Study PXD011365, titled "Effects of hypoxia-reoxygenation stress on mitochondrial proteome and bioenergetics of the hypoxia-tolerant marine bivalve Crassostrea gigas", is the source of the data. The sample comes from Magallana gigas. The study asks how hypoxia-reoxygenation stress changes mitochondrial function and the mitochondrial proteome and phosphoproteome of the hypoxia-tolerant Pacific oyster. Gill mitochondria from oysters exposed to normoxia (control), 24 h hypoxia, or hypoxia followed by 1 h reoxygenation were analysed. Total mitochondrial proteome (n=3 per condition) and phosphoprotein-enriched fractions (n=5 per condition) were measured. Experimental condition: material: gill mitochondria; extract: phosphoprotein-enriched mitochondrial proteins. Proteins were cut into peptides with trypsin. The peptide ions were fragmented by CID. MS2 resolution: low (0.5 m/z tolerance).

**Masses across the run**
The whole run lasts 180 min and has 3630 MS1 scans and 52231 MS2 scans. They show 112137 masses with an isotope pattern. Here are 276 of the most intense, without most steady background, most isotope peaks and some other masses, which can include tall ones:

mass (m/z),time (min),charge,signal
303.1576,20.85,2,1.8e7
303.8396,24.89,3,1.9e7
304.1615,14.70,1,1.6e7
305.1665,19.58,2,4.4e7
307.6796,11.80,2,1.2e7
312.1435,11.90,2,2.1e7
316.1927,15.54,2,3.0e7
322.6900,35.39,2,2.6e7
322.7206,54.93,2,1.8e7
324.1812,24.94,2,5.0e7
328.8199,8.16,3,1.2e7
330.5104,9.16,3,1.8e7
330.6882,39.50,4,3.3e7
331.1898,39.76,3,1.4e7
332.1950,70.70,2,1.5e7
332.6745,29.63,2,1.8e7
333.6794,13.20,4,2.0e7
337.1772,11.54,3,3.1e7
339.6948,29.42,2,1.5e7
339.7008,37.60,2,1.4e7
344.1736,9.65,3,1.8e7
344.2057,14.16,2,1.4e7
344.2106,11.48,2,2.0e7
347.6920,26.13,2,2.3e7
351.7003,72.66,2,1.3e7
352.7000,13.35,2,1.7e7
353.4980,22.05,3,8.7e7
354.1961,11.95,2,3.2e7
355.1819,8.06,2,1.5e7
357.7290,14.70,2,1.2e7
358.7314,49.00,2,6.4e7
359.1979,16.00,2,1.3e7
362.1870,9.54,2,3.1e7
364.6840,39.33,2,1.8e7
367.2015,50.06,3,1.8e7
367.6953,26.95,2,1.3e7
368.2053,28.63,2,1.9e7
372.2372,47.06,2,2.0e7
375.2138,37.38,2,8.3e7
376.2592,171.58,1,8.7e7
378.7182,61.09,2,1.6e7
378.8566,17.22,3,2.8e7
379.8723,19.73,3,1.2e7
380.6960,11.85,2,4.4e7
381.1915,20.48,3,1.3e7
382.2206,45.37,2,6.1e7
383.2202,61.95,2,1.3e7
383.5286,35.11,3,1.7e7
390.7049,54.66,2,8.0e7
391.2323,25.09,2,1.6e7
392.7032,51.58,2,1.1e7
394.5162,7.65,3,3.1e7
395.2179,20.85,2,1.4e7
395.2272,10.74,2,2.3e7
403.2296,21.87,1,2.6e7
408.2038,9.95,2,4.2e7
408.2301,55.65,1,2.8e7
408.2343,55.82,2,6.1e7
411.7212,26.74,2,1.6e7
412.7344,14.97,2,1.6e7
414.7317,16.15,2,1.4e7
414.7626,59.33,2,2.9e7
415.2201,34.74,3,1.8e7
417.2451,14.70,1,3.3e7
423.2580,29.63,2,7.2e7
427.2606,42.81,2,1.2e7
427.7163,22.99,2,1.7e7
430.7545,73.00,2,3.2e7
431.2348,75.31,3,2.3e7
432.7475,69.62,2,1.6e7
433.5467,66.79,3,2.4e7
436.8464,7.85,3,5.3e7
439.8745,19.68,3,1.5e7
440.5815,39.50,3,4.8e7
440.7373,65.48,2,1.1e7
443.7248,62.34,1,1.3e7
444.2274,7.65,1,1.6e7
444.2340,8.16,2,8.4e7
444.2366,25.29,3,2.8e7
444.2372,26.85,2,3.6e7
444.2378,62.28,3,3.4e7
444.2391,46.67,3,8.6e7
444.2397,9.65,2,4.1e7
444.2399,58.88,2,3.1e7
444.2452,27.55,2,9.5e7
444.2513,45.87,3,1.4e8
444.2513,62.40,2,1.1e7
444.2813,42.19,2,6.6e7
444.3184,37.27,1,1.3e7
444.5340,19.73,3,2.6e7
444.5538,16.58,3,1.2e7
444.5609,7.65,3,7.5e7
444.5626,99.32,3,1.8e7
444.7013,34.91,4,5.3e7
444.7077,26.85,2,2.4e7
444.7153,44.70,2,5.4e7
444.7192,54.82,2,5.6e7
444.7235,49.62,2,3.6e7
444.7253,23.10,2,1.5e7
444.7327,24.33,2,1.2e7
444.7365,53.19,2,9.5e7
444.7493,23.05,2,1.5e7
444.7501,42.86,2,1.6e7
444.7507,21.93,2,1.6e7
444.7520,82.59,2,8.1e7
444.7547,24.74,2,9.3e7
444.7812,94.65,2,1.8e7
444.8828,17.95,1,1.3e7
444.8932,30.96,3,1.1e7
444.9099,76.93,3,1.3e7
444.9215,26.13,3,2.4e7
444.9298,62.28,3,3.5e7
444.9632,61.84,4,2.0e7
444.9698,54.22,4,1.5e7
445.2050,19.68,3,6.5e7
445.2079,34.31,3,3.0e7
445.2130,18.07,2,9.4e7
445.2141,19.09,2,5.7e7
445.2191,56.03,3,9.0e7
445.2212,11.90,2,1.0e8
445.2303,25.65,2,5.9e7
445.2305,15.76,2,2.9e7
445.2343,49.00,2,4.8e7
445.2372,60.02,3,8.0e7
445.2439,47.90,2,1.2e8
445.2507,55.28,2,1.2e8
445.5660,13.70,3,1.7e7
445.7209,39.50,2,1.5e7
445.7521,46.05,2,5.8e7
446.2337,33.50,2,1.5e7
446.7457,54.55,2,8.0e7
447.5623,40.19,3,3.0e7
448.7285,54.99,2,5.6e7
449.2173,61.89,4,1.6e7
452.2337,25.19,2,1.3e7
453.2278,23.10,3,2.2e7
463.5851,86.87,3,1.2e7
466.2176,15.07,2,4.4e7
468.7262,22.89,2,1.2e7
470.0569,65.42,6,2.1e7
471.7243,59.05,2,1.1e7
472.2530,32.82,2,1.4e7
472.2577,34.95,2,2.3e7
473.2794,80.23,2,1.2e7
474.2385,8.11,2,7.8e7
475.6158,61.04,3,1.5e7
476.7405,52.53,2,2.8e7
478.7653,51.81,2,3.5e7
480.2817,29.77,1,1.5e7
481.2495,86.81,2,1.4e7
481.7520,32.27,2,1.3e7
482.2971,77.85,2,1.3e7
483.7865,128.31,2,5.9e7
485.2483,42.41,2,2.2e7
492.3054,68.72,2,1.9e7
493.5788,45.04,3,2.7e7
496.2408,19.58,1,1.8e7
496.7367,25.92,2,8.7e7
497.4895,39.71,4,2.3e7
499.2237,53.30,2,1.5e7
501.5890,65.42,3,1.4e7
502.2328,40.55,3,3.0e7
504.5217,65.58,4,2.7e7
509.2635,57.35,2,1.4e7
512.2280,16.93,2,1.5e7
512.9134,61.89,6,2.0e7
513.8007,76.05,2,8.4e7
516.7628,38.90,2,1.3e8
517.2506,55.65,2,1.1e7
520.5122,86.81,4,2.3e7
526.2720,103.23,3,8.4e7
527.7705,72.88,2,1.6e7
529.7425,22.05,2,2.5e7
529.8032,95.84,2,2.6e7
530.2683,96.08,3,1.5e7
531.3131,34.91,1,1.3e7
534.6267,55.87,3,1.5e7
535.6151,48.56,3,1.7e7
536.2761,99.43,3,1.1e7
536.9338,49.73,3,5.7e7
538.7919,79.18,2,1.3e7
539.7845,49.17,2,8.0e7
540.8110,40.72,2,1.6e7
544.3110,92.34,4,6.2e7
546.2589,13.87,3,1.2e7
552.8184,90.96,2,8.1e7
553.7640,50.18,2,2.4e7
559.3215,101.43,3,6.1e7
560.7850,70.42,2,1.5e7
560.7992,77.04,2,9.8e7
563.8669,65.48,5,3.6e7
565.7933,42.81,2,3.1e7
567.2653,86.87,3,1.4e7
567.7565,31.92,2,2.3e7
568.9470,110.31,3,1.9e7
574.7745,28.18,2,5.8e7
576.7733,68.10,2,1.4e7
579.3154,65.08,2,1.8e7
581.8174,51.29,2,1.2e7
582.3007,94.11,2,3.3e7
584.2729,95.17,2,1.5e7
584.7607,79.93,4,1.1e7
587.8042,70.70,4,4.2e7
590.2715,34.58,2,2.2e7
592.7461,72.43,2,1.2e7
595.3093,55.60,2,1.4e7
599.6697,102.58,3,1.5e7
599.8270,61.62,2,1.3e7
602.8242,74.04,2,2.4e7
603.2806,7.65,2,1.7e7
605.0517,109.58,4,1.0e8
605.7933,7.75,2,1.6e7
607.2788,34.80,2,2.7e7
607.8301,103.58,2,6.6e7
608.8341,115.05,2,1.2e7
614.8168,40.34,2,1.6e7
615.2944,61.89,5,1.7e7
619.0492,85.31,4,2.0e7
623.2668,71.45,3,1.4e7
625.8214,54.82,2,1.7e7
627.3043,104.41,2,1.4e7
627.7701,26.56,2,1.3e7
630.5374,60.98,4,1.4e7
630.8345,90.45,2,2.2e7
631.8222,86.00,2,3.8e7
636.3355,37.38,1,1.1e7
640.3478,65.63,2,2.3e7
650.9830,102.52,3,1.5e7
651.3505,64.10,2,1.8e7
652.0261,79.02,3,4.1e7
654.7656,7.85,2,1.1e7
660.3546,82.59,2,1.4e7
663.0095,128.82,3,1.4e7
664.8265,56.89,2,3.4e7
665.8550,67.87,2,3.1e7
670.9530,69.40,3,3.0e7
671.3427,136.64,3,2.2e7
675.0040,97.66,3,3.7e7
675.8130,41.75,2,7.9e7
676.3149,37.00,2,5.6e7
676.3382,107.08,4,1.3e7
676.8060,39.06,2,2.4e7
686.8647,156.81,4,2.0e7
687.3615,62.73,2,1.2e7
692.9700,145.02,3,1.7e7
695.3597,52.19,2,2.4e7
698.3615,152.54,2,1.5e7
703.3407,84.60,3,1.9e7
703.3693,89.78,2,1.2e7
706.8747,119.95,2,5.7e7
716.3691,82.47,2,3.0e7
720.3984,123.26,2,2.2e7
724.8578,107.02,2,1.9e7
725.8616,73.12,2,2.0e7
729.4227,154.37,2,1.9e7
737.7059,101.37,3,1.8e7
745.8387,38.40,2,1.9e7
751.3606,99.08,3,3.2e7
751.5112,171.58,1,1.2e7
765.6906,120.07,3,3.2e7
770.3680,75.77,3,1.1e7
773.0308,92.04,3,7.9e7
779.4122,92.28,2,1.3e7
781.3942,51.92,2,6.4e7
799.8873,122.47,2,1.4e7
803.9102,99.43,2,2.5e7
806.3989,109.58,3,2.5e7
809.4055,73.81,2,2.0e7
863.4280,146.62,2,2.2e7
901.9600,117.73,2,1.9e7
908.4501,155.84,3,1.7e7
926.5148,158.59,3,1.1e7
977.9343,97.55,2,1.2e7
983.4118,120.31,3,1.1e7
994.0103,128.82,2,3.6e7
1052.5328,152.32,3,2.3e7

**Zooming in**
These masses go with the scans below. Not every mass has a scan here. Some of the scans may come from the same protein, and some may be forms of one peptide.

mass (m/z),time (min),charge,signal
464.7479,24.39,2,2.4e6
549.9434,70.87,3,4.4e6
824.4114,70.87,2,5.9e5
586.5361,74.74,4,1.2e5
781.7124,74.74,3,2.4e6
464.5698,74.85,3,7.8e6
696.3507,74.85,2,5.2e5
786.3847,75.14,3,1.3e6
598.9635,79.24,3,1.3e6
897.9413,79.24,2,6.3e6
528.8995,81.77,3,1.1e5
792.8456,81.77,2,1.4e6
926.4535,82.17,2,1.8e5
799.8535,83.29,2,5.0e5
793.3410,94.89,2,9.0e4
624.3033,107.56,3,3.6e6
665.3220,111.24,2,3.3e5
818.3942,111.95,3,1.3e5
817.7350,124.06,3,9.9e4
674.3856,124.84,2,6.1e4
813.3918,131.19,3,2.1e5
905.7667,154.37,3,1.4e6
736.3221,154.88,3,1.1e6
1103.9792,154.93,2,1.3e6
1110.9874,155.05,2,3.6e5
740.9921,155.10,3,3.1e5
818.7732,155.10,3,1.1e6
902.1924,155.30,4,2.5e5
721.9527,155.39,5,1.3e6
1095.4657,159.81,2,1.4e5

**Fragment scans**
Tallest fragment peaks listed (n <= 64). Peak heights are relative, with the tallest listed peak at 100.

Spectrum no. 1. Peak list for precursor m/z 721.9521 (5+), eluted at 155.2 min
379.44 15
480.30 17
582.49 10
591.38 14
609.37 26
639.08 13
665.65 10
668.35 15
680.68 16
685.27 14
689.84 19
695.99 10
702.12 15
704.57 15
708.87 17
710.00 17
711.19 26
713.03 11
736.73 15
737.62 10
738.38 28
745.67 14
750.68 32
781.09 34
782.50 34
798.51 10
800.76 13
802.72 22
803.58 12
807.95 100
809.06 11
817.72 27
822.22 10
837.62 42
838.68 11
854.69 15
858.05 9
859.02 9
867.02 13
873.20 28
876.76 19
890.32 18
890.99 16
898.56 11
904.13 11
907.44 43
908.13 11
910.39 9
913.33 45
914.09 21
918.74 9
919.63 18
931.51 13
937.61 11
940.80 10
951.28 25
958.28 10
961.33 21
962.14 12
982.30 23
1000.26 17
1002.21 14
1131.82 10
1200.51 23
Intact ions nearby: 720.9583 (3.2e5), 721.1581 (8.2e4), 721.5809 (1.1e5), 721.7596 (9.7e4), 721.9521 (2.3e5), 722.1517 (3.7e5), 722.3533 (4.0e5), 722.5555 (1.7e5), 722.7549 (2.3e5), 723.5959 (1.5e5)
What each peak is: 480.30 -> y4; 609.37 -> y5; 738.38 -> y6; 745.67 -> b13²⁺; 781.09 -> b14²⁺; 837.62 -> b15²⁺; 867.02 -> y16²⁺; 873.20 -> b16²⁺; 931.51 -> y17²⁺; 937.61 -> b17²⁺; 1002.21 -> b18²⁺; 1131.82 -> b21²⁺
Call: E(+14.02)LLHIVGC(+57.02)HSSIEAIAEEMGAHPATSIEETGFR 0.60; or ELLHIVGC(+57.02)HSSIE(+14.02)AIAEEMGAHPATSIEETGFR 0.20; or another sequence or form 0.20
The fragments leave the site open.

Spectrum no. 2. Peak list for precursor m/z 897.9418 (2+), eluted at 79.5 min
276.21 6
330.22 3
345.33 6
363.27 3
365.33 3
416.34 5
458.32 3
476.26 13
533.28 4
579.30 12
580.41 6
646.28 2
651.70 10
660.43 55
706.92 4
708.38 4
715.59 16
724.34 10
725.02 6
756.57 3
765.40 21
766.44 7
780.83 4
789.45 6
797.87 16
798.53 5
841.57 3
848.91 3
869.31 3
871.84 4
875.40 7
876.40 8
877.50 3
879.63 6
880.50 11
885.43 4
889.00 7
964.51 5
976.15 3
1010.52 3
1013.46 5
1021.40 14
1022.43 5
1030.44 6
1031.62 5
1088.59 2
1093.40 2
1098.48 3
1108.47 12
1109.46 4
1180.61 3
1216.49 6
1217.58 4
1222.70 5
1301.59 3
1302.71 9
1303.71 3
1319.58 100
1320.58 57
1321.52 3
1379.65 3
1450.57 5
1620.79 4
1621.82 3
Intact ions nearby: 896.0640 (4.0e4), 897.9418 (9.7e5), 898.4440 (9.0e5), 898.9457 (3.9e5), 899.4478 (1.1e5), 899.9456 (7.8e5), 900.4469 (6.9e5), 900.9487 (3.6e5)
What each peak is: 330.22 -> b3-H2O; 345.33 -> y3; 416.34 -> y4; 458.32 -> b4-H2O; 476.26 -> b4; 579.30 -> y5; 580.41 -> y5 13C; 651.70 -> y13-H2O²⁺ or y13-NH3²⁺; 660.43 -> y13²⁺; 708.38 -> y6; 715.59 -> y14-H2O²⁺; 724.34 -> y14²⁺; 765.40 -> y7; 766.44 -> y7 13C; 797.87 -> y15²⁺; 875.40 -> y8-H2O; 876.40 -> y8-NH3; 877.50 -> y8-NH3 13C; 885.43 -> b9-NH3; 889.00 -> precursor-H2O²⁺; 964.51 -> y9; 1013.46 -> b10-NH3; 1021.40 -> y10; 1022.43 -> y10 13C; 1030.44 -> b10; 1031.62 -> b10 13C; 1108.47 -> y11; 1109.46 -> y11 13C; 1216.49 -> b12; 1217.58 -> b12 13C; 1301.59 -> y13-H2O; 1302.71 -> y13-NH3; 1303.71 -> y13-NH3 13C; 1319.58 -> y13; 1320.58 -> y13 13C; 1379.65 -> b13; 1450.57 -> b14; 1620.79 -> b16; 1621.82 -> b16 13C
Call: ISFQPNSGAQGEYAGLR 0.99

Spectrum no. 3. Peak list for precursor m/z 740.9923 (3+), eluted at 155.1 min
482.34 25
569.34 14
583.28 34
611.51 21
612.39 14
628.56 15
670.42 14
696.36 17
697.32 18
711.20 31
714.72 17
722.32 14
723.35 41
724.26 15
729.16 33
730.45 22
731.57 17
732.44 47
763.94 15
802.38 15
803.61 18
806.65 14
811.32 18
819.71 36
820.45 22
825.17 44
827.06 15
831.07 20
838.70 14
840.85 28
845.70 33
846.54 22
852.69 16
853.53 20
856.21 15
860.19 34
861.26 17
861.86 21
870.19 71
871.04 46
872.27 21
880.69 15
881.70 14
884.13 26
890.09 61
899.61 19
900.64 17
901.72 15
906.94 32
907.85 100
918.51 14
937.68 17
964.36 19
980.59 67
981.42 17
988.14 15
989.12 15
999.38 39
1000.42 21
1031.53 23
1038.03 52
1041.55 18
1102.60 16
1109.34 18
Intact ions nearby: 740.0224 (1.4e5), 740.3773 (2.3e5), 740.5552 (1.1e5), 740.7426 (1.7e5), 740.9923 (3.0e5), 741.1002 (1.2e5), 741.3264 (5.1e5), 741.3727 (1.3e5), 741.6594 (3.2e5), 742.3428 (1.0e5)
What each peak is: 482.34 -> y4; 583.28 -> y5; 696.36 -> y6; 722.32 -> y12²⁺; 819.71 -> b13²⁺; 825.17 -> y7; 870.19 -> b14²⁺; 890.09 -> b15-H2O²⁺; 907.85 -> y15²⁺; 980.59 -> b16²⁺; 999.38 -> y8; 1000.42 -> y8 13C; 1038.03 -> b17²⁺; 1109.34 -> b9
Call: QMFEELESDLC(+71.04)EITGYDK 0.90

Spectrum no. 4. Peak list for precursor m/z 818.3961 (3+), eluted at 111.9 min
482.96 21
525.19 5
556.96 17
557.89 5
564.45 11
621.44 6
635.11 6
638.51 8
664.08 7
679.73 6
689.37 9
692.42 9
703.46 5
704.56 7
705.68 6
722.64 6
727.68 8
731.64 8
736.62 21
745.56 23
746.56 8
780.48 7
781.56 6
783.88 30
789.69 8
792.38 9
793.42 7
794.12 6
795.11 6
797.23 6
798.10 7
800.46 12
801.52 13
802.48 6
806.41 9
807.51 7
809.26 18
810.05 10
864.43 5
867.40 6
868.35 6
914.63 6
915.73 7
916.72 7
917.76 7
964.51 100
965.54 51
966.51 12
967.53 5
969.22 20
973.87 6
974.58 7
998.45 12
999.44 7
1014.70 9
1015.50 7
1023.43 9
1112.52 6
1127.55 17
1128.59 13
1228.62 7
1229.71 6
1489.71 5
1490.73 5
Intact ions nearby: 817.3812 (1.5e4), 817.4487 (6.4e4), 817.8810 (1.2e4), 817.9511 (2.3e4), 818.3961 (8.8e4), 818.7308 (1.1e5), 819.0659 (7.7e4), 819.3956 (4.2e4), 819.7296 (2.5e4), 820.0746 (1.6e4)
What each peak is: 482.96 -> y9²⁺; 556.96 -> b9²⁺; 564.45 -> y10²⁺; 621.44 -> b5; 664.08 -> b11²⁺; 692.42 -> b6; 736.62 -> b12-H2O²⁺ or y13-NH3²⁺; 745.56 -> b12²⁺; 780.48 -> y7; 792.38 -> y14-H2O²⁺; 794.12 -> b13²⁺; 801.52 -> y14²⁺; 867.40 -> y8; 964.51 -> y9; 1023.43 -> b18²⁺; 1112.52 -> b9; 1127.55 -> y10; 1128.59 -> y10 13C; 1228.62 -> y11; 1229.71 -> y11 13C; 1489.71 -> b12; 1490.73 -> b12 13C
Call: YKDTLAC(+57.02)LM(+15.99)ITYPSTNGVFDK 0.99

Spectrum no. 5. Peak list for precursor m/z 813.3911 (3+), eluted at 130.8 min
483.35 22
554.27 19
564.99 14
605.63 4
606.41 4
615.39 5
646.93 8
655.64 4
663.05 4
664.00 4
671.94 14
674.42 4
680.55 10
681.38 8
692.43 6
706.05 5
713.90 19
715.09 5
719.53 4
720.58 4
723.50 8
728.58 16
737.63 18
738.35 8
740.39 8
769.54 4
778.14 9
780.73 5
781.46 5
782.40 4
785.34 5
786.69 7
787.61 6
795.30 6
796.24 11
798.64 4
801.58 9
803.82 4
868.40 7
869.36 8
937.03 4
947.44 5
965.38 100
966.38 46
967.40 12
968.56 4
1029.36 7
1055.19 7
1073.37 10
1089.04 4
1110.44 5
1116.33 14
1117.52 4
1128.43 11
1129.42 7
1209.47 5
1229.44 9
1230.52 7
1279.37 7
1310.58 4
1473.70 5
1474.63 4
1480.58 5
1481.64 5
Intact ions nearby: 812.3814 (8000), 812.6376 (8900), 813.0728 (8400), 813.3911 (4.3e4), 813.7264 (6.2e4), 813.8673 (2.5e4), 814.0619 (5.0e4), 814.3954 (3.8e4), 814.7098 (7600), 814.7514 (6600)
What each peak is: 483.35 -> b8²⁺ or y9²⁺; 564.99 -> y10²⁺; 615.39 -> y11²⁺; 671.94 -> y12²⁺; 692.43 -> b6; 737.63 -> y13²⁺ or b12²⁺; 868.40 -> y8; 965.38 -> y9 or b8; 1089.04 -> b19²⁺; 1110.44 -> y10-H2O; 1128.43 -> y10; 1129.42 -> y10 13C; 1209.47 -> b10; 1229.44 -> y11; 1230.52 -> y11 13C; 1310.58 -> b11
Call: YKDTLAC(+57.02)LMITYPSTN(+0.98)GVFDK 0.85; or another sequence or form 0.15

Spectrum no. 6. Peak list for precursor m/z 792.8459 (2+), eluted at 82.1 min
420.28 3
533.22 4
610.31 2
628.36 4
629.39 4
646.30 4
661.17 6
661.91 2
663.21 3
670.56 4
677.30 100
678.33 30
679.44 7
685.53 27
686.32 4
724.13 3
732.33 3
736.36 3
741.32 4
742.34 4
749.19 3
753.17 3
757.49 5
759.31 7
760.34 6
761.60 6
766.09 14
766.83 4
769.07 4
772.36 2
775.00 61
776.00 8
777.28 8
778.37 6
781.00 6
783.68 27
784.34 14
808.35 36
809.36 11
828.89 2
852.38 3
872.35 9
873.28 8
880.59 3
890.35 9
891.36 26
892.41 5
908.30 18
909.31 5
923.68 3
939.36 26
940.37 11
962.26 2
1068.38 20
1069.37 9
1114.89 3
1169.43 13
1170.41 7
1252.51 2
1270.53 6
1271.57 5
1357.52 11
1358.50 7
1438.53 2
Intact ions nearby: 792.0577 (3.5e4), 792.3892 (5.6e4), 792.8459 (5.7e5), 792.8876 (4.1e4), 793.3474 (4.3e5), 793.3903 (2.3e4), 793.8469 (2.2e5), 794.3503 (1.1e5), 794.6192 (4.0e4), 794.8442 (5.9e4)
What each peak is: 420.28 -> y3; 628.36 -> b6-H2O; 646.30 -> b6; 677.30 -> y5; 678.33 -> y5 13C; 736.36 -> y12²⁺; 759.31 -> b7-H2O; 777.28 -> b7; 783.68 -> precursor-H2O²⁺; 808.35 -> y6; 809.36 -> y6 13C; 890.35 -> b8-H2O; 891.36 -> b8-NH3; 892.41 -> b8-NH3 13C; 908.30 -> b8; 909.31 -> b8 13C; 939.36 -> y7; 940.37 -> y7 13C; 1068.38 -> y8; 1069.37 -> y8 13C; 1169.43 -> y9; 1170.41 -> y9 13C; 1270.53 -> y10; 1271.57 -> y10 13C; 1357.52 -> y11; 1358.50 -> y11 13C; 1438.53 -> b12
Call: LNSTTEMMPC(+57.02)SWK 0.99

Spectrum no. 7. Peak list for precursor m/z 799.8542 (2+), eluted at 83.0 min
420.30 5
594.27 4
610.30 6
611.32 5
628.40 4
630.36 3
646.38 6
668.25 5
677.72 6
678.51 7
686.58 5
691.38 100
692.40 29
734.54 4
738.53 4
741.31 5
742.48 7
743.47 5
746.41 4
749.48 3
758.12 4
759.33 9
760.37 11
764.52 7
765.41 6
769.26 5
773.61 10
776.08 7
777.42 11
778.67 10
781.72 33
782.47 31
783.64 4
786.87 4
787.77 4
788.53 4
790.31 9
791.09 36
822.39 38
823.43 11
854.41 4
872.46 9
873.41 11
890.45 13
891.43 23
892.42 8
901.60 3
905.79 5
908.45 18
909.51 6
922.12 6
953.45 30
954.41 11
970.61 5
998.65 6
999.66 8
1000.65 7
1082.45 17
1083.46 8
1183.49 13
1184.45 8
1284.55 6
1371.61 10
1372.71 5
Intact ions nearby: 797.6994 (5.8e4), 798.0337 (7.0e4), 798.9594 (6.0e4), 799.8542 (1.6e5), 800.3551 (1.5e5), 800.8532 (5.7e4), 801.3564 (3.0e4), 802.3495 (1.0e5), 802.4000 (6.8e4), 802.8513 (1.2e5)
Compared with scan 6, the neutral mass is about 14.02 Da heavier. Recurring here: scan 6's b6, b7, b8 and y3. Shifted by that mass: that scan's y5 to 691.38, y6 to 822.39, y7 to 953.45, y8 to 1082.45, y9 to 1183.49.
What each peak is: 420.30 -> y3; 594.27 -> y4; 628.40 -> b6-H2O; 646.38 -> b6; 691.38 -> y5; 692.40 -> y5 13C; 759.33 -> b7-H2O; 760.37 -> b7-NH3; 777.42 -> b7; 791.09 -> precursor-H2O²⁺; 822.39 -> y6; 823.43 -> y6 13C; 890.45 -> b8-H2O; 891.43 -> b8-NH3; 892.42 -> b8-NH3 13C; 908.45 -> b8; 909.51 -> b8 13C; 953.45 -> y7; 954.41 -> y7 13C; 1082.45 -> y8; 1083.46 -> y8 13C; 1183.49 -> y9; 1184.45 -> y9 13C; 1284.55 -> y10; 1371.61 -> y11; 1372.71 -> y11 13C
Call: LNSTTEMMPC(+71.04)SWK 0.90

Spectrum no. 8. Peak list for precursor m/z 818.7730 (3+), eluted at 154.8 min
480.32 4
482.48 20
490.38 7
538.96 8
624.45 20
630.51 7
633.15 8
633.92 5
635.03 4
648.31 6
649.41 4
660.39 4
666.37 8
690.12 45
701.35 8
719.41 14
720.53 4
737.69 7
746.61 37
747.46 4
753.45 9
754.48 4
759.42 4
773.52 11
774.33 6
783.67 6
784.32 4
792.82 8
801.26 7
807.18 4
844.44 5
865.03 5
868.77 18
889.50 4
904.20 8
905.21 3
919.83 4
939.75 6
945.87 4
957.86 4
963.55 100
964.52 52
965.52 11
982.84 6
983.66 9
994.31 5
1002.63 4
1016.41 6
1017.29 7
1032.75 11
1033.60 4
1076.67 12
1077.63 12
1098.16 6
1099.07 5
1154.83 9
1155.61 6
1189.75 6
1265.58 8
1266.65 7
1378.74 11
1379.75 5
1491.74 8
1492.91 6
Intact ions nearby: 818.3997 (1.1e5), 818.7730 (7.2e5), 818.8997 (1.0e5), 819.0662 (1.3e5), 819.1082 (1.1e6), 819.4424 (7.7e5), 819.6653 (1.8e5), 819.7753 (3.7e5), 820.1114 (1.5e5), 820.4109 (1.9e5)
What each peak is: 480.32 -> y4; 482.48 -> y8²⁺ or b10²⁺; 490.38 -> b5; 538.96 -> y9²⁺; 624.45 -> b14-H2O²⁺; 666.37 -> y5; 690.12 -> b15²⁺; 701.35 -> b8-H2O; 719.41 -> b8; 720.53 -> b8 13C; 746.61 -> y14²⁺ or b16²⁺; 753.45 -> y6; 754.48 -> y6 13C; 868.77 -> y16²⁺; 904.20 -> y17²⁺; 939.75 -> y18²⁺; 963.55 -> y8 or b10; 1002.63 -> b11-H2O; 1032.75 -> y20²⁺; 1076.67 -> y9; 1098.16 -> b22²⁺; 1154.83 -> b23²⁺; 1189.75 -> y10; 1265.58 -> b14; 1266.65 -> b14 13C; 1378.74 -> b15; 1379.75 -> b15 13C
Call: SFGVVSAAPFGSSAILPISWGYIK 0.99

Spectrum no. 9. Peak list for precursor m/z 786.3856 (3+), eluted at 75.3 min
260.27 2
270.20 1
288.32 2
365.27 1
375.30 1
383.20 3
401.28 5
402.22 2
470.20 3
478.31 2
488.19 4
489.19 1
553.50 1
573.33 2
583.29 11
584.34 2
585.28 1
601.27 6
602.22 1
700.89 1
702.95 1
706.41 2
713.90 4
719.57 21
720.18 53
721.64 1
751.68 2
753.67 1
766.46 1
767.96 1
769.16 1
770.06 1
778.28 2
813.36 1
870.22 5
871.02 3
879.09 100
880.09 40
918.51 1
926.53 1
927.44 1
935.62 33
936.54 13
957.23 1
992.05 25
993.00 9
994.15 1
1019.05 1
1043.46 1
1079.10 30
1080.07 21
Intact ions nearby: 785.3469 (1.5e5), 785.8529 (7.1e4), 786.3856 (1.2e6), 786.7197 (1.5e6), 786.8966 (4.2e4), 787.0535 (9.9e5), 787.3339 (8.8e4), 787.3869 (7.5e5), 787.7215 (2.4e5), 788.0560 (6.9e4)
What each peak is: 470.20 -> b4-H2O; 488.19 -> b4; 489.19 -> b4 13C; 573.33 -> a5; 583.29 -> b5-H2O; 584.34 -> b5-H2O 13C; 601.27 -> b5; 602.22 -> b5 13C; 719.57 -> y7-NH3 or y21³⁺; 879.09 -> y18²⁺; 935.62 -> y19²⁺; 992.05 -> y20²⁺; 1079.10 -> y21²⁺
Call: TVC(+71.04)LIPTSAHGTNPASAQMAGMK 0.40; or another sequence or form 0.60

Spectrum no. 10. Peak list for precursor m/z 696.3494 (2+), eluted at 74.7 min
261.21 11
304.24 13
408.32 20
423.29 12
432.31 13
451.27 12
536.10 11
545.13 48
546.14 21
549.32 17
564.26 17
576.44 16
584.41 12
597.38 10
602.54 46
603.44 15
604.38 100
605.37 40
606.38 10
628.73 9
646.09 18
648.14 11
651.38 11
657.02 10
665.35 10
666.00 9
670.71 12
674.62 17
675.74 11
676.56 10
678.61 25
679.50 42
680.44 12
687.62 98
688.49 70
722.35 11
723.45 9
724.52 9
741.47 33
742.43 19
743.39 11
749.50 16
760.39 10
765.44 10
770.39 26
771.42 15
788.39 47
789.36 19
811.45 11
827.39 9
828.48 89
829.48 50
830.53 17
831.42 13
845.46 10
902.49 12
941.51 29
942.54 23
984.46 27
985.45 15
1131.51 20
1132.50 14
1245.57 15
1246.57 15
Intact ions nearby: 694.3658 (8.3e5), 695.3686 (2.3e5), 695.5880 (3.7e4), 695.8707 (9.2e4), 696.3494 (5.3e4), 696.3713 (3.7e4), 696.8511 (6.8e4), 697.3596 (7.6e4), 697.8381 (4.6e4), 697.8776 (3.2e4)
What each peak is: 261.21 -> y2; 304.24 -> b3; 408.32 -> y3; 423.29 -> a4; 451.27 -> b4; 545.13 -> y9²⁺; 564.26 -> b5; 602.54 -> y10²⁺; 604.38 -> y5; 605.37 -> y5 13C; 646.09 -> y11²⁺; 651.38 -> b6; 687.62 -> precursor-H2O²⁺; 741.47 -> y6; 742.43 -> y6 13C; 760.39 -> a7; 770.39 -> b7-H2O; 771.42 -> b7-H2O 13C; 788.39 -> b7; 789.36 -> b7 13C; 811.45 -> y7-NH3; 828.48 -> y7; 829.48 -> y7 13C; 941.51 -> y8; 984.46 -> b9; 985.45 -> b9 13C; 1131.51 -> b10; 1132.50 -> b10 13C; 1245.57 -> b11
Call: TSDFLSHPVFNK 0.99

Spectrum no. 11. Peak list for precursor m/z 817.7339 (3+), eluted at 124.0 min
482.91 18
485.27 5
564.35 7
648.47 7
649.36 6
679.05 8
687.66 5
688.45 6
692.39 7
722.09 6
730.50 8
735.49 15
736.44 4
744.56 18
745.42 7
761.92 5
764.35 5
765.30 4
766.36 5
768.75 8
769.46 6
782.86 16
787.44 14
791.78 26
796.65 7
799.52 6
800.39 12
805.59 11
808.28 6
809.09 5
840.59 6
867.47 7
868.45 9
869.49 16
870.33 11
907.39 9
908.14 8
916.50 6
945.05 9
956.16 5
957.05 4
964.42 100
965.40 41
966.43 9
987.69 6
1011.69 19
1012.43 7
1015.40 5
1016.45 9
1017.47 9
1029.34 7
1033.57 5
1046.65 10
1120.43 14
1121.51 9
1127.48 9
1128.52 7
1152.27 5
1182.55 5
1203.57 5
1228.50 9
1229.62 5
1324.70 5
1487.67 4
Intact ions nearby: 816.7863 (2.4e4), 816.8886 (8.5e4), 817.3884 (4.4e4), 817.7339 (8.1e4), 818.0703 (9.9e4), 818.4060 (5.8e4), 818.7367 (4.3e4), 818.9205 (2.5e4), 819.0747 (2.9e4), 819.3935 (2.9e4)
What each peak is: 482.91 -> y9²⁺; 564.35 -> y10²⁺; 735.49 -> b12-H2O²⁺; 744.56 -> b12²⁺; 867.47 -> y8; 964.42 -> y9; 1016.45 -> y18²⁺; 1127.48 -> y10; 1128.52 -> y10 13C; 1228.50 -> y11; 1229.62 -> y11 13C; 1324.70 -> b11; 1487.67 -> b12
Call: YKD(+14.02)TLAC(+57.02)LMITYPSTNGVFDK 0.30; or YK(+14.02)DTLAC(+57.02)LMITYPSTNGVFDK 0.05; or another sequence or form 0.65
The fragments leave the site open.

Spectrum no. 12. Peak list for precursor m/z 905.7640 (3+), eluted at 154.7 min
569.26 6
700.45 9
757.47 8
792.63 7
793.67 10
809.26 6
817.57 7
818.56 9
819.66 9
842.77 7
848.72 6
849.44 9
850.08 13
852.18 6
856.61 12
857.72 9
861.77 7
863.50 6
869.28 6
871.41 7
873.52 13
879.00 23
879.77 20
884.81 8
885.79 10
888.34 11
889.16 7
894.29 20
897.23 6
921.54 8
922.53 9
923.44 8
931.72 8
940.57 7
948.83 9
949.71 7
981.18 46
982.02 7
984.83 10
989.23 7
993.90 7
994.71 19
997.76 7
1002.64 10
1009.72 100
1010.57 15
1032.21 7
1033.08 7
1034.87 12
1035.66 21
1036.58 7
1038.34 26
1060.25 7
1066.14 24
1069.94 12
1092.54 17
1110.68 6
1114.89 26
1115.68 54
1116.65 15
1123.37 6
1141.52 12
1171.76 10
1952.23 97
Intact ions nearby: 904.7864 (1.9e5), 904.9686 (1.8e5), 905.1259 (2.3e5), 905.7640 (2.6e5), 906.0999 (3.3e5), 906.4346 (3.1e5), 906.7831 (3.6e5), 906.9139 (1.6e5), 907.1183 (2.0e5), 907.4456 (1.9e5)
What each peak is: 819.66 -> y22³⁺ or b8; 849.44 -> y15²⁺; 884.81 -> y16²⁺; 948.83 -> y17²⁺; 984.83 -> y18²⁺; 1034.87 -> y19²⁺; 1092.54 -> b21²⁺; 1114.89 -> y20²⁺; 1171.76 -> y21²⁺
Call: ATSNIC(+57.02)TAQALLAN(+0.98)MSAMYAVYHGR 0.60; or another sequence or form 0.40

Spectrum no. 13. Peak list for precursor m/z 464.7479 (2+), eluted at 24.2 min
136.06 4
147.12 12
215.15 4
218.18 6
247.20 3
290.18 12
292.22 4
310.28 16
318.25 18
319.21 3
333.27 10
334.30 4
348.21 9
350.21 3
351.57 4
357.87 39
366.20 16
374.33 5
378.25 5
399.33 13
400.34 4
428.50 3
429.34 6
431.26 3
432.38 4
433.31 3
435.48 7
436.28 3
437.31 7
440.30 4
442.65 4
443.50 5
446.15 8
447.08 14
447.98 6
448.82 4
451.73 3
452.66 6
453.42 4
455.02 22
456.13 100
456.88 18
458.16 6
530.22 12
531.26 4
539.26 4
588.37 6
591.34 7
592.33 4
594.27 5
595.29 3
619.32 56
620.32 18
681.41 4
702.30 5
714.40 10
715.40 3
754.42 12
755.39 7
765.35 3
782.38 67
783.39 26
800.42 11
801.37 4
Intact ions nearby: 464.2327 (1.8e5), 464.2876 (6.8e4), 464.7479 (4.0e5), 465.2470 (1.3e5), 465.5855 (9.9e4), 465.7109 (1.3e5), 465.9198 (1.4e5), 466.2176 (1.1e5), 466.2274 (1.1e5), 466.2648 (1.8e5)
What each peak is: 136.06 -> immonium Y; 147.12 -> y1; 292.22 -> y2-H2O; 310.28 -> y2 or b5²⁺; 399.33 -> b3; 400.34 -> b3 13C; 530.22 -> y4; 531.26 -> y4 13C; 591.34 -> a5; 619.32 -> b5; 620.32 -> b5 13C; 754.42 -> y6-H2O or a6; 765.35 -> b6-NH3; 782.38 -> b6; 783.39 -> b6 13C
Call: RLEGYYK 0.98

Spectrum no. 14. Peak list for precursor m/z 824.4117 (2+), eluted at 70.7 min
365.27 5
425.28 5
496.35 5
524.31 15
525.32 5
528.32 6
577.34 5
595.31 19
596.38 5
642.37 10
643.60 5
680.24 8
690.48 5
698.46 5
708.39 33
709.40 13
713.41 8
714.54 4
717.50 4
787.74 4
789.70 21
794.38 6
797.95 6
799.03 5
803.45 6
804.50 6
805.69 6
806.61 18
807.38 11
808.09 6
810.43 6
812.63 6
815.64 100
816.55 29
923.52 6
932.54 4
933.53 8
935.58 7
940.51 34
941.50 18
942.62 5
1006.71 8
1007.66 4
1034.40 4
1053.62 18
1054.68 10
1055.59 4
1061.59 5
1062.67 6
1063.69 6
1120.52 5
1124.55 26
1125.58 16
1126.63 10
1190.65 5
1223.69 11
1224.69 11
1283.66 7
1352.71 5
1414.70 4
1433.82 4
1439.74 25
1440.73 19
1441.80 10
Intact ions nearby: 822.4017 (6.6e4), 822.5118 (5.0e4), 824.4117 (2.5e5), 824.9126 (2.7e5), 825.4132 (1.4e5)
What each peak is: 365.27 -> y3; 425.28 -> b4; 496.35 -> a5; 524.31 -> b5; 525.32 -> b5 13C; 528.32 -> y4; 577.34 -> b6-H2O; 595.31 -> b6; 596.38 -> b6 13C; 642.37 -> y5; 690.48 -> b7-H2O; 708.39 -> b7; 709.40 -> b7 13C; 713.41 -> y6; 714.54 -> y6 13C; 803.45 -> b8-H2O; 810.43 -> y7-NH3; 815.64 -> precursor-H2O²⁺; 923.52 -> y8-NH3; 935.58 -> b9; 940.51 -> y8; 941.50 -> y8 13C; 1006.71 -> b10; 1007.66 -> b10 13C; 1053.62 -> y9; 1054.68 -> y9 13C; 1120.52 -> b11; 1124.55 -> y10; 1125.58 -> y10 13C; 1223.69 -> y11; 1283.66 -> b12; 1352.71 -> y12; 1414.70 -> b13; 1439.74 -> y13; 1440.73 -> y13 13C
Call: HASEVAILNANYMSK 0.99

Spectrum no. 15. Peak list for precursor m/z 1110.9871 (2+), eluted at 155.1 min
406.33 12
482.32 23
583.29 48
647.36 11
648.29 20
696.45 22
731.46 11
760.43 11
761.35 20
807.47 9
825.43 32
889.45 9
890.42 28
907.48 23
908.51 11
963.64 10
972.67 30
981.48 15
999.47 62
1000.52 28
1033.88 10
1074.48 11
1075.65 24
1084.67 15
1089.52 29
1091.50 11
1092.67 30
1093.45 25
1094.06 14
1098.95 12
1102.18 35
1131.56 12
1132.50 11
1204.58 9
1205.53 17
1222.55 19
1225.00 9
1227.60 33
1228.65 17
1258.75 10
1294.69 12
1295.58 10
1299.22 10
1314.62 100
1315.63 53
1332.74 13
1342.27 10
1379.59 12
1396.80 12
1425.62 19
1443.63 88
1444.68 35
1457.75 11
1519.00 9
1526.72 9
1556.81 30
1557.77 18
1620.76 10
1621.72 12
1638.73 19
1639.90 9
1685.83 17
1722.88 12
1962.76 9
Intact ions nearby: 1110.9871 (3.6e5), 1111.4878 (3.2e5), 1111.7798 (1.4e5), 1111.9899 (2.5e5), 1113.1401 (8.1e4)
Same neutral mass as scan 3, at another charge and at about the same time. Recurring here: that scan's y4, y5, y6, y7 and y8.
What each peak is: 482.32 -> y4; 583.29 -> y5; 647.36 -> b5-H2O; 648.29 -> b5-NH3; 696.45 -> y6; 760.43 -> b6-H2O; 761.35 -> b6-NH3; 807.47 -> y7-H2O; 825.43 -> y7; 889.45 -> b7-H2O; 890.42 -> b7-NH3; 907.48 -> b7; 908.51 -> b7 13C; 981.48 -> y8-H2O or y16²⁺; 999.47 -> y8; 1000.52 -> y8 13C; 1091.50 -> b9-H2O; 1102.18 -> precursor-H2O²⁺; 1204.58 -> b10-H2O; 1205.53 -> b10-NH3; 1222.55 -> b10; 1227.60 -> y10; 1228.65 -> y10 13C; 1314.62 -> y11; 1315.63 -> y11 13C; 1379.59 -> b11-NH3; 1425.62 -> y12-H2O; 1443.63 -> y12; 1444.68 -> y12 13C; 1556.81 -> y13; 1557.77 -> y13 13C; 1620.76 -> b13-H2O; 1621.72 -> b13-NH3; 1638.73 -> b13; 1639.90 -> b13 13C; 1685.83 -> y14
Call: QMFEELESDLC(+71.04)EITGYDK 0.90

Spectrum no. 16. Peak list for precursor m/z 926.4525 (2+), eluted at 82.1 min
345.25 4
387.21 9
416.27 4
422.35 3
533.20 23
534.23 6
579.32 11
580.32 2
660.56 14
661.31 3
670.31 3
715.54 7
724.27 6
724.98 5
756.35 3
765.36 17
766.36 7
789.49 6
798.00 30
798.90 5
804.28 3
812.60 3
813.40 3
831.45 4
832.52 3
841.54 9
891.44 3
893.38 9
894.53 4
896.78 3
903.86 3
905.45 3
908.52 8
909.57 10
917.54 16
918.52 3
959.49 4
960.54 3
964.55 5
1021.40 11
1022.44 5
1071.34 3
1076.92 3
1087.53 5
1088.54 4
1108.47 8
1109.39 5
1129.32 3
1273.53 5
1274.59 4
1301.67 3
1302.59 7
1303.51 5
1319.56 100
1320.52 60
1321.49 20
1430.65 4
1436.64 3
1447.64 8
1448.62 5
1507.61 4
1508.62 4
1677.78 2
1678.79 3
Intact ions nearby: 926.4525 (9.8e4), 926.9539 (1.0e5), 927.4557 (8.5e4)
Against scan 2, the neutral mass is about 57.02 Da heavier. Recurring here: that scan's y7, y9, y10, y11, y13, y13²⁺, y14²⁺ and y15²⁺. Shifted by that mass: scan 2's b4 to 533.20, b10 to 1087.53, b12 to 1273.53, b13 to 1436.64, b14 to 1507.61.
What each peak is: 345.25 -> y3; 387.21 -> b3-H2O; 416.27 -> y4; 533.20 -> b4; 534.23 -> b4 13C; 579.32 -> y5; 580.32 -> y5 13C; 660.56 -> y13²⁺; 724.27 -> y14²⁺; 765.36 -> y7; 766.36 -> y7 13C; 798.00 -> y15²⁺; 813.40 -> b7-H2O; 831.45 -> b7; 841.54 -> y16²⁺; 893.38 -> y8; 894.53 -> y8 13C; 917.54 -> precursor-H2O²⁺; 959.49 -> b9; 964.55 -> y9; 1021.40 -> y10; 1022.44 -> y10 13C; 1087.53 -> b10; 1088.54 -> b10 13C; 1108.47 -> y11; 1109.39 -> y11 13C; 1273.53 -> b12; 1274.59 -> b12 13C; 1301.67 -> y13-H2O; 1302.59 -> y13-NH3; 1303.51 -> y13-NH3 13C; 1319.56 -> y13; 1320.52 -> y13 13C; 1430.65 -> y14-NH3; 1436.64 -> b13; 1447.64 -> y14; 1448.62 -> y14 13C; 1507.61 -> b14; 1508.62 -> b14 13C; 1677.78 -> b16
Call: (+57.02)-ISFQPNSGAQGEYAGLR 0.85; or another sequence or form 0.15

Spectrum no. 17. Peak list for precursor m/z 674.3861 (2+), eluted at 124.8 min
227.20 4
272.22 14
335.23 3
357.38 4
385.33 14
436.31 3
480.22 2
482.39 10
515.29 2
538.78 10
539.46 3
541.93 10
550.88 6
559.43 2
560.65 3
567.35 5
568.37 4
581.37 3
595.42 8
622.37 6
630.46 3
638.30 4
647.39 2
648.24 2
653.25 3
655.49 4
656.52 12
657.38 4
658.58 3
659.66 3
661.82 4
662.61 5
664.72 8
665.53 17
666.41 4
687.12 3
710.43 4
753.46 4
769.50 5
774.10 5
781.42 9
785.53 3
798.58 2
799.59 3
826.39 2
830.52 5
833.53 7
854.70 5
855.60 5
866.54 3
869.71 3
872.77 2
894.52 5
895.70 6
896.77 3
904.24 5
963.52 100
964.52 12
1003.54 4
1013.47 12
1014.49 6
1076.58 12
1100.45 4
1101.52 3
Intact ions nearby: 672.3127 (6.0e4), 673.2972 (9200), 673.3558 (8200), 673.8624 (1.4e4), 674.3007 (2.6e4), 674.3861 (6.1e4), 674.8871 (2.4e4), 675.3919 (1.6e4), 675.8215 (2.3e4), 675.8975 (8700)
Relative to scan 8, the neutral mass is about 1106.54 Da lighter. Recurring here: that scan's y5, y6, y9 and y9²⁺. Shifted by that mass: scan 8's b15 to 272.22 (b3 here).
What each peak is: 272.22 -> b3; 357.38 -> a4; 385.33 -> b4; 482.39 -> b5; 538.78 -> y9²⁺; 595.42 -> b6; 665.53 -> precursor-H2O²⁺; 666.41 -> y5; 753.46 -> y6; 866.54 -> y7; 963.52 -> y8; 964.52 -> y8 13C; 1076.58 -> y9
Call: SAILPISWGYIK 0.99

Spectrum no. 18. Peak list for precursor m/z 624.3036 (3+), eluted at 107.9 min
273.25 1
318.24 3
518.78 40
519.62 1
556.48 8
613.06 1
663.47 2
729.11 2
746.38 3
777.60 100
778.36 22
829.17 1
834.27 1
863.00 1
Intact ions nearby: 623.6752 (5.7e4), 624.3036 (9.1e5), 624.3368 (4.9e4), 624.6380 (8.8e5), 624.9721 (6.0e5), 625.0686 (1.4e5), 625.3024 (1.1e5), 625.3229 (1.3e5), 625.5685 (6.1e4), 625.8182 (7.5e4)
What each peak is: 518.78 -> y15³⁺; 556.48 -> y16³⁺; 663.47 -> y13²⁺; 777.60 -> y15²⁺
Call: FGIPMGYGGPHAGFFSTK 0.90

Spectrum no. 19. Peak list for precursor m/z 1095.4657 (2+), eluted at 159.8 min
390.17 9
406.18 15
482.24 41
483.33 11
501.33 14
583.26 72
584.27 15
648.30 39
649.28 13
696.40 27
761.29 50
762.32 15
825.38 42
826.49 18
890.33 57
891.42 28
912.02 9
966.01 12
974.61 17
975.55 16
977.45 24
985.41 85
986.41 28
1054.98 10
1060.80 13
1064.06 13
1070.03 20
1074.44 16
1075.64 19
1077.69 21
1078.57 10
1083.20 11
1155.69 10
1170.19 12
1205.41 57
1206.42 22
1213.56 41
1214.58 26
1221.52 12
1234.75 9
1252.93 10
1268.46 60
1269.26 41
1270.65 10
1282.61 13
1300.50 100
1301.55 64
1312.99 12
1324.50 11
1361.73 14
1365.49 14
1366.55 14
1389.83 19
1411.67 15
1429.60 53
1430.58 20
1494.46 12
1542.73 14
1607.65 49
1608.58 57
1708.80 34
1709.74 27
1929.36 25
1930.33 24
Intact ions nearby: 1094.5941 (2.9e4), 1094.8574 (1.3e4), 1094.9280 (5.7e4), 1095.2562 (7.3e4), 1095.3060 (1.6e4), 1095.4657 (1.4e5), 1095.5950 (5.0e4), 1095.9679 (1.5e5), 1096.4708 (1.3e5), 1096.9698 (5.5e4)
Compared with scan 3, the neutral mass is about 31.04 Da lighter. Recurring here: that scan's y4, y5, y6 and y7.
What each peak is: 390.17 -> b3; 482.24 -> y4; 483.33 -> y4 13C; 583.26 -> y5; 584.27 -> y5 13C; 648.30 -> b5; 649.28 -> b5 13C; 696.40 -> y6; 761.29 -> b6; 762.32 -> b6 13C; 825.38 -> y7; 826.49 -> y7 13C; 890.33 -> b7; 891.42 -> b7 13C; 974.61 -> y16²⁺; 977.45 -> b8; 985.41 -> y8; 986.41 -> y8 13C; 1074.44 -> b9-H2O; 1205.41 -> b10; 1206.42 -> b10 13C; 1213.56 -> y10; 1214.58 -> y10 13C; 1282.61 -> y11-H2O; 1300.50 -> y11; 1301.55 -> y11 13C; 1365.49 -> b11; 1366.55 -> b11 13C; 1411.67 -> y12-H2O; 1429.60 -> y12; 1430.58 -> y12 13C; 1494.46 -> b12; 1542.73 -> y13; 1607.65 -> b13; 1608.58 -> b13 13C; 1708.80 -> b14; 1709.74 -> b14 13C
Call: (-17.03)-QMFEELESDLC(+57.02)EITGYDK 0.99

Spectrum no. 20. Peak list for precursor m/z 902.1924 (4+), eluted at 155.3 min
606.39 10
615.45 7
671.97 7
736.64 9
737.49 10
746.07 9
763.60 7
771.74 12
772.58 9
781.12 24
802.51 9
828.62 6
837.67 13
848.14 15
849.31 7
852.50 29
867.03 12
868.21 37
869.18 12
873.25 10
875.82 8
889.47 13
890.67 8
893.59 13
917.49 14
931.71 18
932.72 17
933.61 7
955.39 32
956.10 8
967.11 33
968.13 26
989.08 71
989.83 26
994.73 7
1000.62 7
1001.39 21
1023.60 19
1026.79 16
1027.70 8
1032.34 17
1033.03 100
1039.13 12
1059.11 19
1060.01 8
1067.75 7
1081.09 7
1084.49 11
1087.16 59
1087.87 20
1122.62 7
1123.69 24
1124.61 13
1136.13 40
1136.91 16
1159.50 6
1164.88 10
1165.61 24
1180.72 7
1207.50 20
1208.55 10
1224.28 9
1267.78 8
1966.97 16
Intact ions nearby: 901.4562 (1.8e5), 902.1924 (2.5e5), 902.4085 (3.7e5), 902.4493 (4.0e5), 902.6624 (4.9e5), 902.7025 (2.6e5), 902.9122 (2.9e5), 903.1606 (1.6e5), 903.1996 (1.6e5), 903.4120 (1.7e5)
What each peak is: 606.39 -> b5; 781.12 -> b14²⁺; 802.51 -> y15²⁺; 837.67 -> b15²⁺; 867.03 -> y16²⁺; 873.25 -> b16²⁺; 931.71 -> y17²⁺; 967.11 -> y18²⁺; 1023.60 -> y19²⁺; 1059.11 -> y20²⁺; 1067.75 -> b19²⁺; 1084.49 -> y30³⁺; 1087.16 -> b20-H2O²⁺; 1122.62 -> b21-H2O²⁺; 1123.69 -> y21²⁺; 1207.50 -> y11; 1208.55 -> y11 13C
Call: ELLHIVGC(+71.04)HSSIEAIAEEMGAHPATSIEETGFR 0.35; or another sequence or form 0.65

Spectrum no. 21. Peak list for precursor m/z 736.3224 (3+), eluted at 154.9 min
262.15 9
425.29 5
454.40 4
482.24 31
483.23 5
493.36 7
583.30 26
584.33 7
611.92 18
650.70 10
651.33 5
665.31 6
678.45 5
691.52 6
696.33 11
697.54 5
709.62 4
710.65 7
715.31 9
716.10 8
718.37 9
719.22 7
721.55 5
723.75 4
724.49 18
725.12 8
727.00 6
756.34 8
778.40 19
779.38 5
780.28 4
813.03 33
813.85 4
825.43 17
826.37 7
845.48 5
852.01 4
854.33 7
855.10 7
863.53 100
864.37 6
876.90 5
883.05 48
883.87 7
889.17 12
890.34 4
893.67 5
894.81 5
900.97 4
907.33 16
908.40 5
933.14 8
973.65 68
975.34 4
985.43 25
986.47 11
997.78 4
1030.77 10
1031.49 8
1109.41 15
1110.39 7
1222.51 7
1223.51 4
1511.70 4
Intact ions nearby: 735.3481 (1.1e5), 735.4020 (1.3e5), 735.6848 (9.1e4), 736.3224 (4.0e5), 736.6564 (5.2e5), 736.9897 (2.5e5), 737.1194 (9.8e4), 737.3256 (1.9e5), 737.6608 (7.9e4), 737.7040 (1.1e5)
Relative to scan 3, this peptide measures about 14.01 Da lighter. Recurring here: scan 3's b9, y4, y5, y6 and y7. Moved by the same mass, divided by the ion's charge: scan 3's b13²⁺ to 813.03, b14²⁺ to 863.53, b16²⁺ to 973.65, y8 to 985.43, y12²⁺ to 715.31.
What each peak is: 262.15 -> y2; 425.29 -> y3; 482.24 -> y4; 483.23 -> y4 13C; 493.36 -> y8²⁺; 583.30 -> y5; 584.33 -> y5 13C; 611.92 -> b10²⁺; 650.70 -> y11²⁺; 665.31 -> b5; 678.45 -> y6-H2O; 696.33 -> y6; 715.31 -> y12²⁺; 756.34 -> b12²⁺; 778.40 -> b6; 779.38 -> b6 13C; 813.03 -> b13²⁺; 825.43 -> y7; 826.37 -> y7 13C; 854.33 -> b14-H2O²⁺; 863.53 -> b14²⁺; 883.05 -> b15-H2O²⁺; 900.97 -> y15²⁺; 907.33 -> b7; 908.40 -> b7 13C; 973.65 -> b16²⁺; 985.43 -> y8; 986.47 -> y8 13C; 1030.77 -> b17²⁺ or y17-H2O²⁺; 1109.41 -> b9; 1110.39 -> b9 13C; 1222.51 -> b10; 1223.51 -> b10 13C; 1511.70 -> b12
Call: QMFEELESDLC(+57.02)EITGYDK 0.99

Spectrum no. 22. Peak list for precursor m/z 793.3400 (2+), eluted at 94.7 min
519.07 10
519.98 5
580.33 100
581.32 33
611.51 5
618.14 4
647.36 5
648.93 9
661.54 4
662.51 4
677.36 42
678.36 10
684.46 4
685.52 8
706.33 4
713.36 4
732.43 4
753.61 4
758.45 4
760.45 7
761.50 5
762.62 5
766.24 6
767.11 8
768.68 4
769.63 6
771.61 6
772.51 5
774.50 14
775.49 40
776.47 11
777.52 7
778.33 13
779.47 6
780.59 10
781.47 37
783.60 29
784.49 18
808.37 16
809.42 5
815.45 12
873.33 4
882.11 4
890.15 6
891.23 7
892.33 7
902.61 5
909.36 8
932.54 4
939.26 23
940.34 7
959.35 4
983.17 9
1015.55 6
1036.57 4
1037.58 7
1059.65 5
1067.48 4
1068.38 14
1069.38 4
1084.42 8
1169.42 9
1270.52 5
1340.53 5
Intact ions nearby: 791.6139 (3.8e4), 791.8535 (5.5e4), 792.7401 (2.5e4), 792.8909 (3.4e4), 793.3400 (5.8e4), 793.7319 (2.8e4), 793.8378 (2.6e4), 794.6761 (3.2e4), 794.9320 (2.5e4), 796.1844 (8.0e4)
Relative to scan 6, the neutral mass is about 0.99 Da heavier. The peaks in common include scan 6's y5, y6, y7, y8, y9 and y10.
What each peak is: 580.33 -> y4; 581.32 -> y4 13C; 647.36 -> b6; 677.36 -> y5; 678.36 -> y5 13C; 760.45 -> b7-H2O; 778.33 -> b7; 779.47 -> b7 13C; 808.37 -> y6; 809.42 -> y6 13C; 891.23 -> b8-H2O; 909.36 -> b8; 939.26 -> y7; 940.34 -> y7 13C; 1068.38 -> y8; 1069.38 -> y8 13C; 1169.42 -> y9; 1270.52 -> y10; 1340.53 -> y11-NH3
Call: LN(+0.98)STTEMMPC(+57.02)SWK 0.98

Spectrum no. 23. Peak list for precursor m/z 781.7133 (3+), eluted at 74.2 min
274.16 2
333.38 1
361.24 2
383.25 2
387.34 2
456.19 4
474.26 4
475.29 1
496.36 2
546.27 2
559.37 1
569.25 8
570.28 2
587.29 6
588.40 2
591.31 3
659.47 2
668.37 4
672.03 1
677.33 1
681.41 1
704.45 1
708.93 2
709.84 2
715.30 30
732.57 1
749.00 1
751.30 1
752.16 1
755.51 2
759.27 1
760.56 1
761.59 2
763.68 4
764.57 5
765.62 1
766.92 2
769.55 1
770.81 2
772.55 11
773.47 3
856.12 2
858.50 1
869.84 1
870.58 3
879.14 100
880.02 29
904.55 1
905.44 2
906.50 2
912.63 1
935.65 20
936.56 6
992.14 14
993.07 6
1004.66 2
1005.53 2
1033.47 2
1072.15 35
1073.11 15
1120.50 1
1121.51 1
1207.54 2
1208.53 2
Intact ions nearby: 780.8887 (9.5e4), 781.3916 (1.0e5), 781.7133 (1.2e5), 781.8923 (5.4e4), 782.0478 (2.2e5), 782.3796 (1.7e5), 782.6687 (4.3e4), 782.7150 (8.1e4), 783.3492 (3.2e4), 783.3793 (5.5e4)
What each peak is: 361.24 -> b3; 456.19 -> b4-H2O; 474.26 -> b4; 475.29 -> b4 13C; 569.25 -> b11²⁺ or b5-H2O; 587.29 -> b5; 588.40 -> b5 13C; 715.30 -> y21³⁺; 879.14 -> y18²⁺; 935.65 -> y19²⁺; 992.14 -> y20²⁺; 1072.15 -> y21²⁺
Call: TVC(+57.02)LIPTSAHGTNPASAQMAGMK 0.98

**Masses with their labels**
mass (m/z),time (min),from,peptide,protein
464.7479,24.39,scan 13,RLEGYYK,glycine dehydrogenase (aminomethyl-transferring) (K1RG52)
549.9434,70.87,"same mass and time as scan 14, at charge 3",HASEVAILNANYMSK,glycine dehydrogenase (aminomethyl-transferring) (K1RG52)
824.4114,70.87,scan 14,HASEVAILNANYMSK,glycine dehydrogenase (aminomethyl-transferring) (K1RG52)
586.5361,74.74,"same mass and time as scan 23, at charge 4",TVC(+57.02)LIPTSAHGTNPASAQMAGMK,glycine dehydrogenase (aminomethyl-transferring) (K1RG52)
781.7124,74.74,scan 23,TVC(+57.02)LIPTSAHGTNPASAQMAGMK,glycine dehydrogenase (aminomethyl-transferring) (K1RG52)
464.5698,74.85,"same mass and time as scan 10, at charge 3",TSDFLSHPVFNK,glycine dehydrogenase (aminomethyl-transferring) (K1RG52)
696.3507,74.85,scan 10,TSDFLSHPVFNK,glycine dehydrogenase (aminomethyl-transferring) (K1RG52)
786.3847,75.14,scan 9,TVC(+71.04)LIPTSAHGTNPASAQMAGMK (only a guess),"glycine dehydrogenase (aminomethyl-transferring) (K1RG52), if the peptide is right"
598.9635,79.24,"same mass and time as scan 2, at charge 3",ISFQPNSGAQGEYAGLR,glycine dehydrogenase (aminomethyl-transferring) (K1RG52)
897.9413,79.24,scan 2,ISFQPNSGAQGEYAGLR,glycine dehydrogenase (aminomethyl-transferring) (K1RG52)
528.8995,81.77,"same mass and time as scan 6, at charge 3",LNSTTEMMPC(+57.02)SWK,glycine dehydrogenase (aminomethyl-transferring) (K1RG52)
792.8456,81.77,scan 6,LNSTTEMMPC(+57.02)SWK,glycine dehydrogenase (aminomethyl-transferring) (K1RG52)
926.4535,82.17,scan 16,(+57.02)-ISFQPNSGAQGEYAGLR,glycine dehydrogenase (aminomethyl-transferring) (K1RG52)
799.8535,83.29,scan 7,LNSTTEMMPC(+71.04)SWK,glycine dehydrogenase (aminomethyl-transferring) (K1RG52)
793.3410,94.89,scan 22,LN(+0.98)STTEMMPC(+57.02)SWK,glycine dehydrogenase (aminomethyl-transferring) (K1RG52)
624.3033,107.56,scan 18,FGIPMGYGGPHAGFFSTK,glycine dehydrogenase (aminomethyl-transferring) (K1RG52)
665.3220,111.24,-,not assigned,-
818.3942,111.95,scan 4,YKDTLAC(+57.02)LM(+15.99)ITYPSTNGVFDK,glycine dehydrogenase (aminomethyl-transferring) (K1RG52)
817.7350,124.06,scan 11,YKD(+14.02)TLAC(+57.02)LMITYPSTNGVFDK (only a guess),"glycine dehydrogenase (aminomethyl-transferring) (K1RG52), if the peptide is right"
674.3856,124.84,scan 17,SAILPISWGYIK,glycine dehydrogenase (aminomethyl-transferring) (K1RG52)
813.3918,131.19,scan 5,YKDTLAC(+57.02)LMITYPSTN(+0.98)GVFDK,glycine dehydrogenase (aminomethyl-transferring) (K1RG52)
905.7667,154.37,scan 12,ATSNIC(+57.02)TAQALLAN(+0.98)MSAMYAVYHGR (uncertain),"glycine dehydrogenase (aminomethyl-transferring) (K1RG52), if the peptide is right"
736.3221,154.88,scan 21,QMFEELESDLC(+57.02)EITGYDK,glycine dehydrogenase (aminomethyl-transferring) (K1RG52)
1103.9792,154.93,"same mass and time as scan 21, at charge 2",QMFEELESDLC(+57.02)EITGYDK,glycine dehydrogenase (aminomethyl-transferring) (K1RG52)
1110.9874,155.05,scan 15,QMFEELESDLC(+71.04)EITGYDK,glycine dehydrogenase (aminomethyl-transferring) (K1RG52)
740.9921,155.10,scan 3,QMFEELESDLC(+71.04)EITGYDK,glycine dehydrogenase (aminomethyl-transferring) (K1RG52)
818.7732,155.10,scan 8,SFGVVSAAPFGSSAILPISWGYIK,glycine dehydrogenase (aminomethyl-transferring) (K1RG52)
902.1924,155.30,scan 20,ELLHIVGC(+71.04)HSSIEAIAEEMGAHPATSIEETGFR (only a guess),"glycine dehydrogenase (aminomethyl-transferring) (K1RG52), if the peptide is right"
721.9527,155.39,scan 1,E(+14.02)LLHIVGC(+57.02)HSSIEAIAEEMGAHPATSIEETGFR (uncertain),"glycine dehydrogenase (aminomethyl-transferring) (K1RG52), if the peptide is right"
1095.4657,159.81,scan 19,(-17.03)-QMFEELESDLC(+57.02)EITGYDK,glycine dehydrogenase (aminomethyl-transferring) (K1RG52)

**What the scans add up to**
- Scans 2, 3, 4, 5, 6, 7, 8, 10, 13, 14, 15, 16, 17, 18, 19, 21, 22 and 23: 11 peptides of glycine dehydrogenase (aminomethyl-transferring) (CGI_10021361, K1RG52, Magallana gigas). These scans cover residues 336-353, 533-544, 579-591, 610-644, 659-681, 705-725, 815-838 and 847-868 of its 1243 residues. Scans 1, 9, 11, 12 and 20 may belong here too.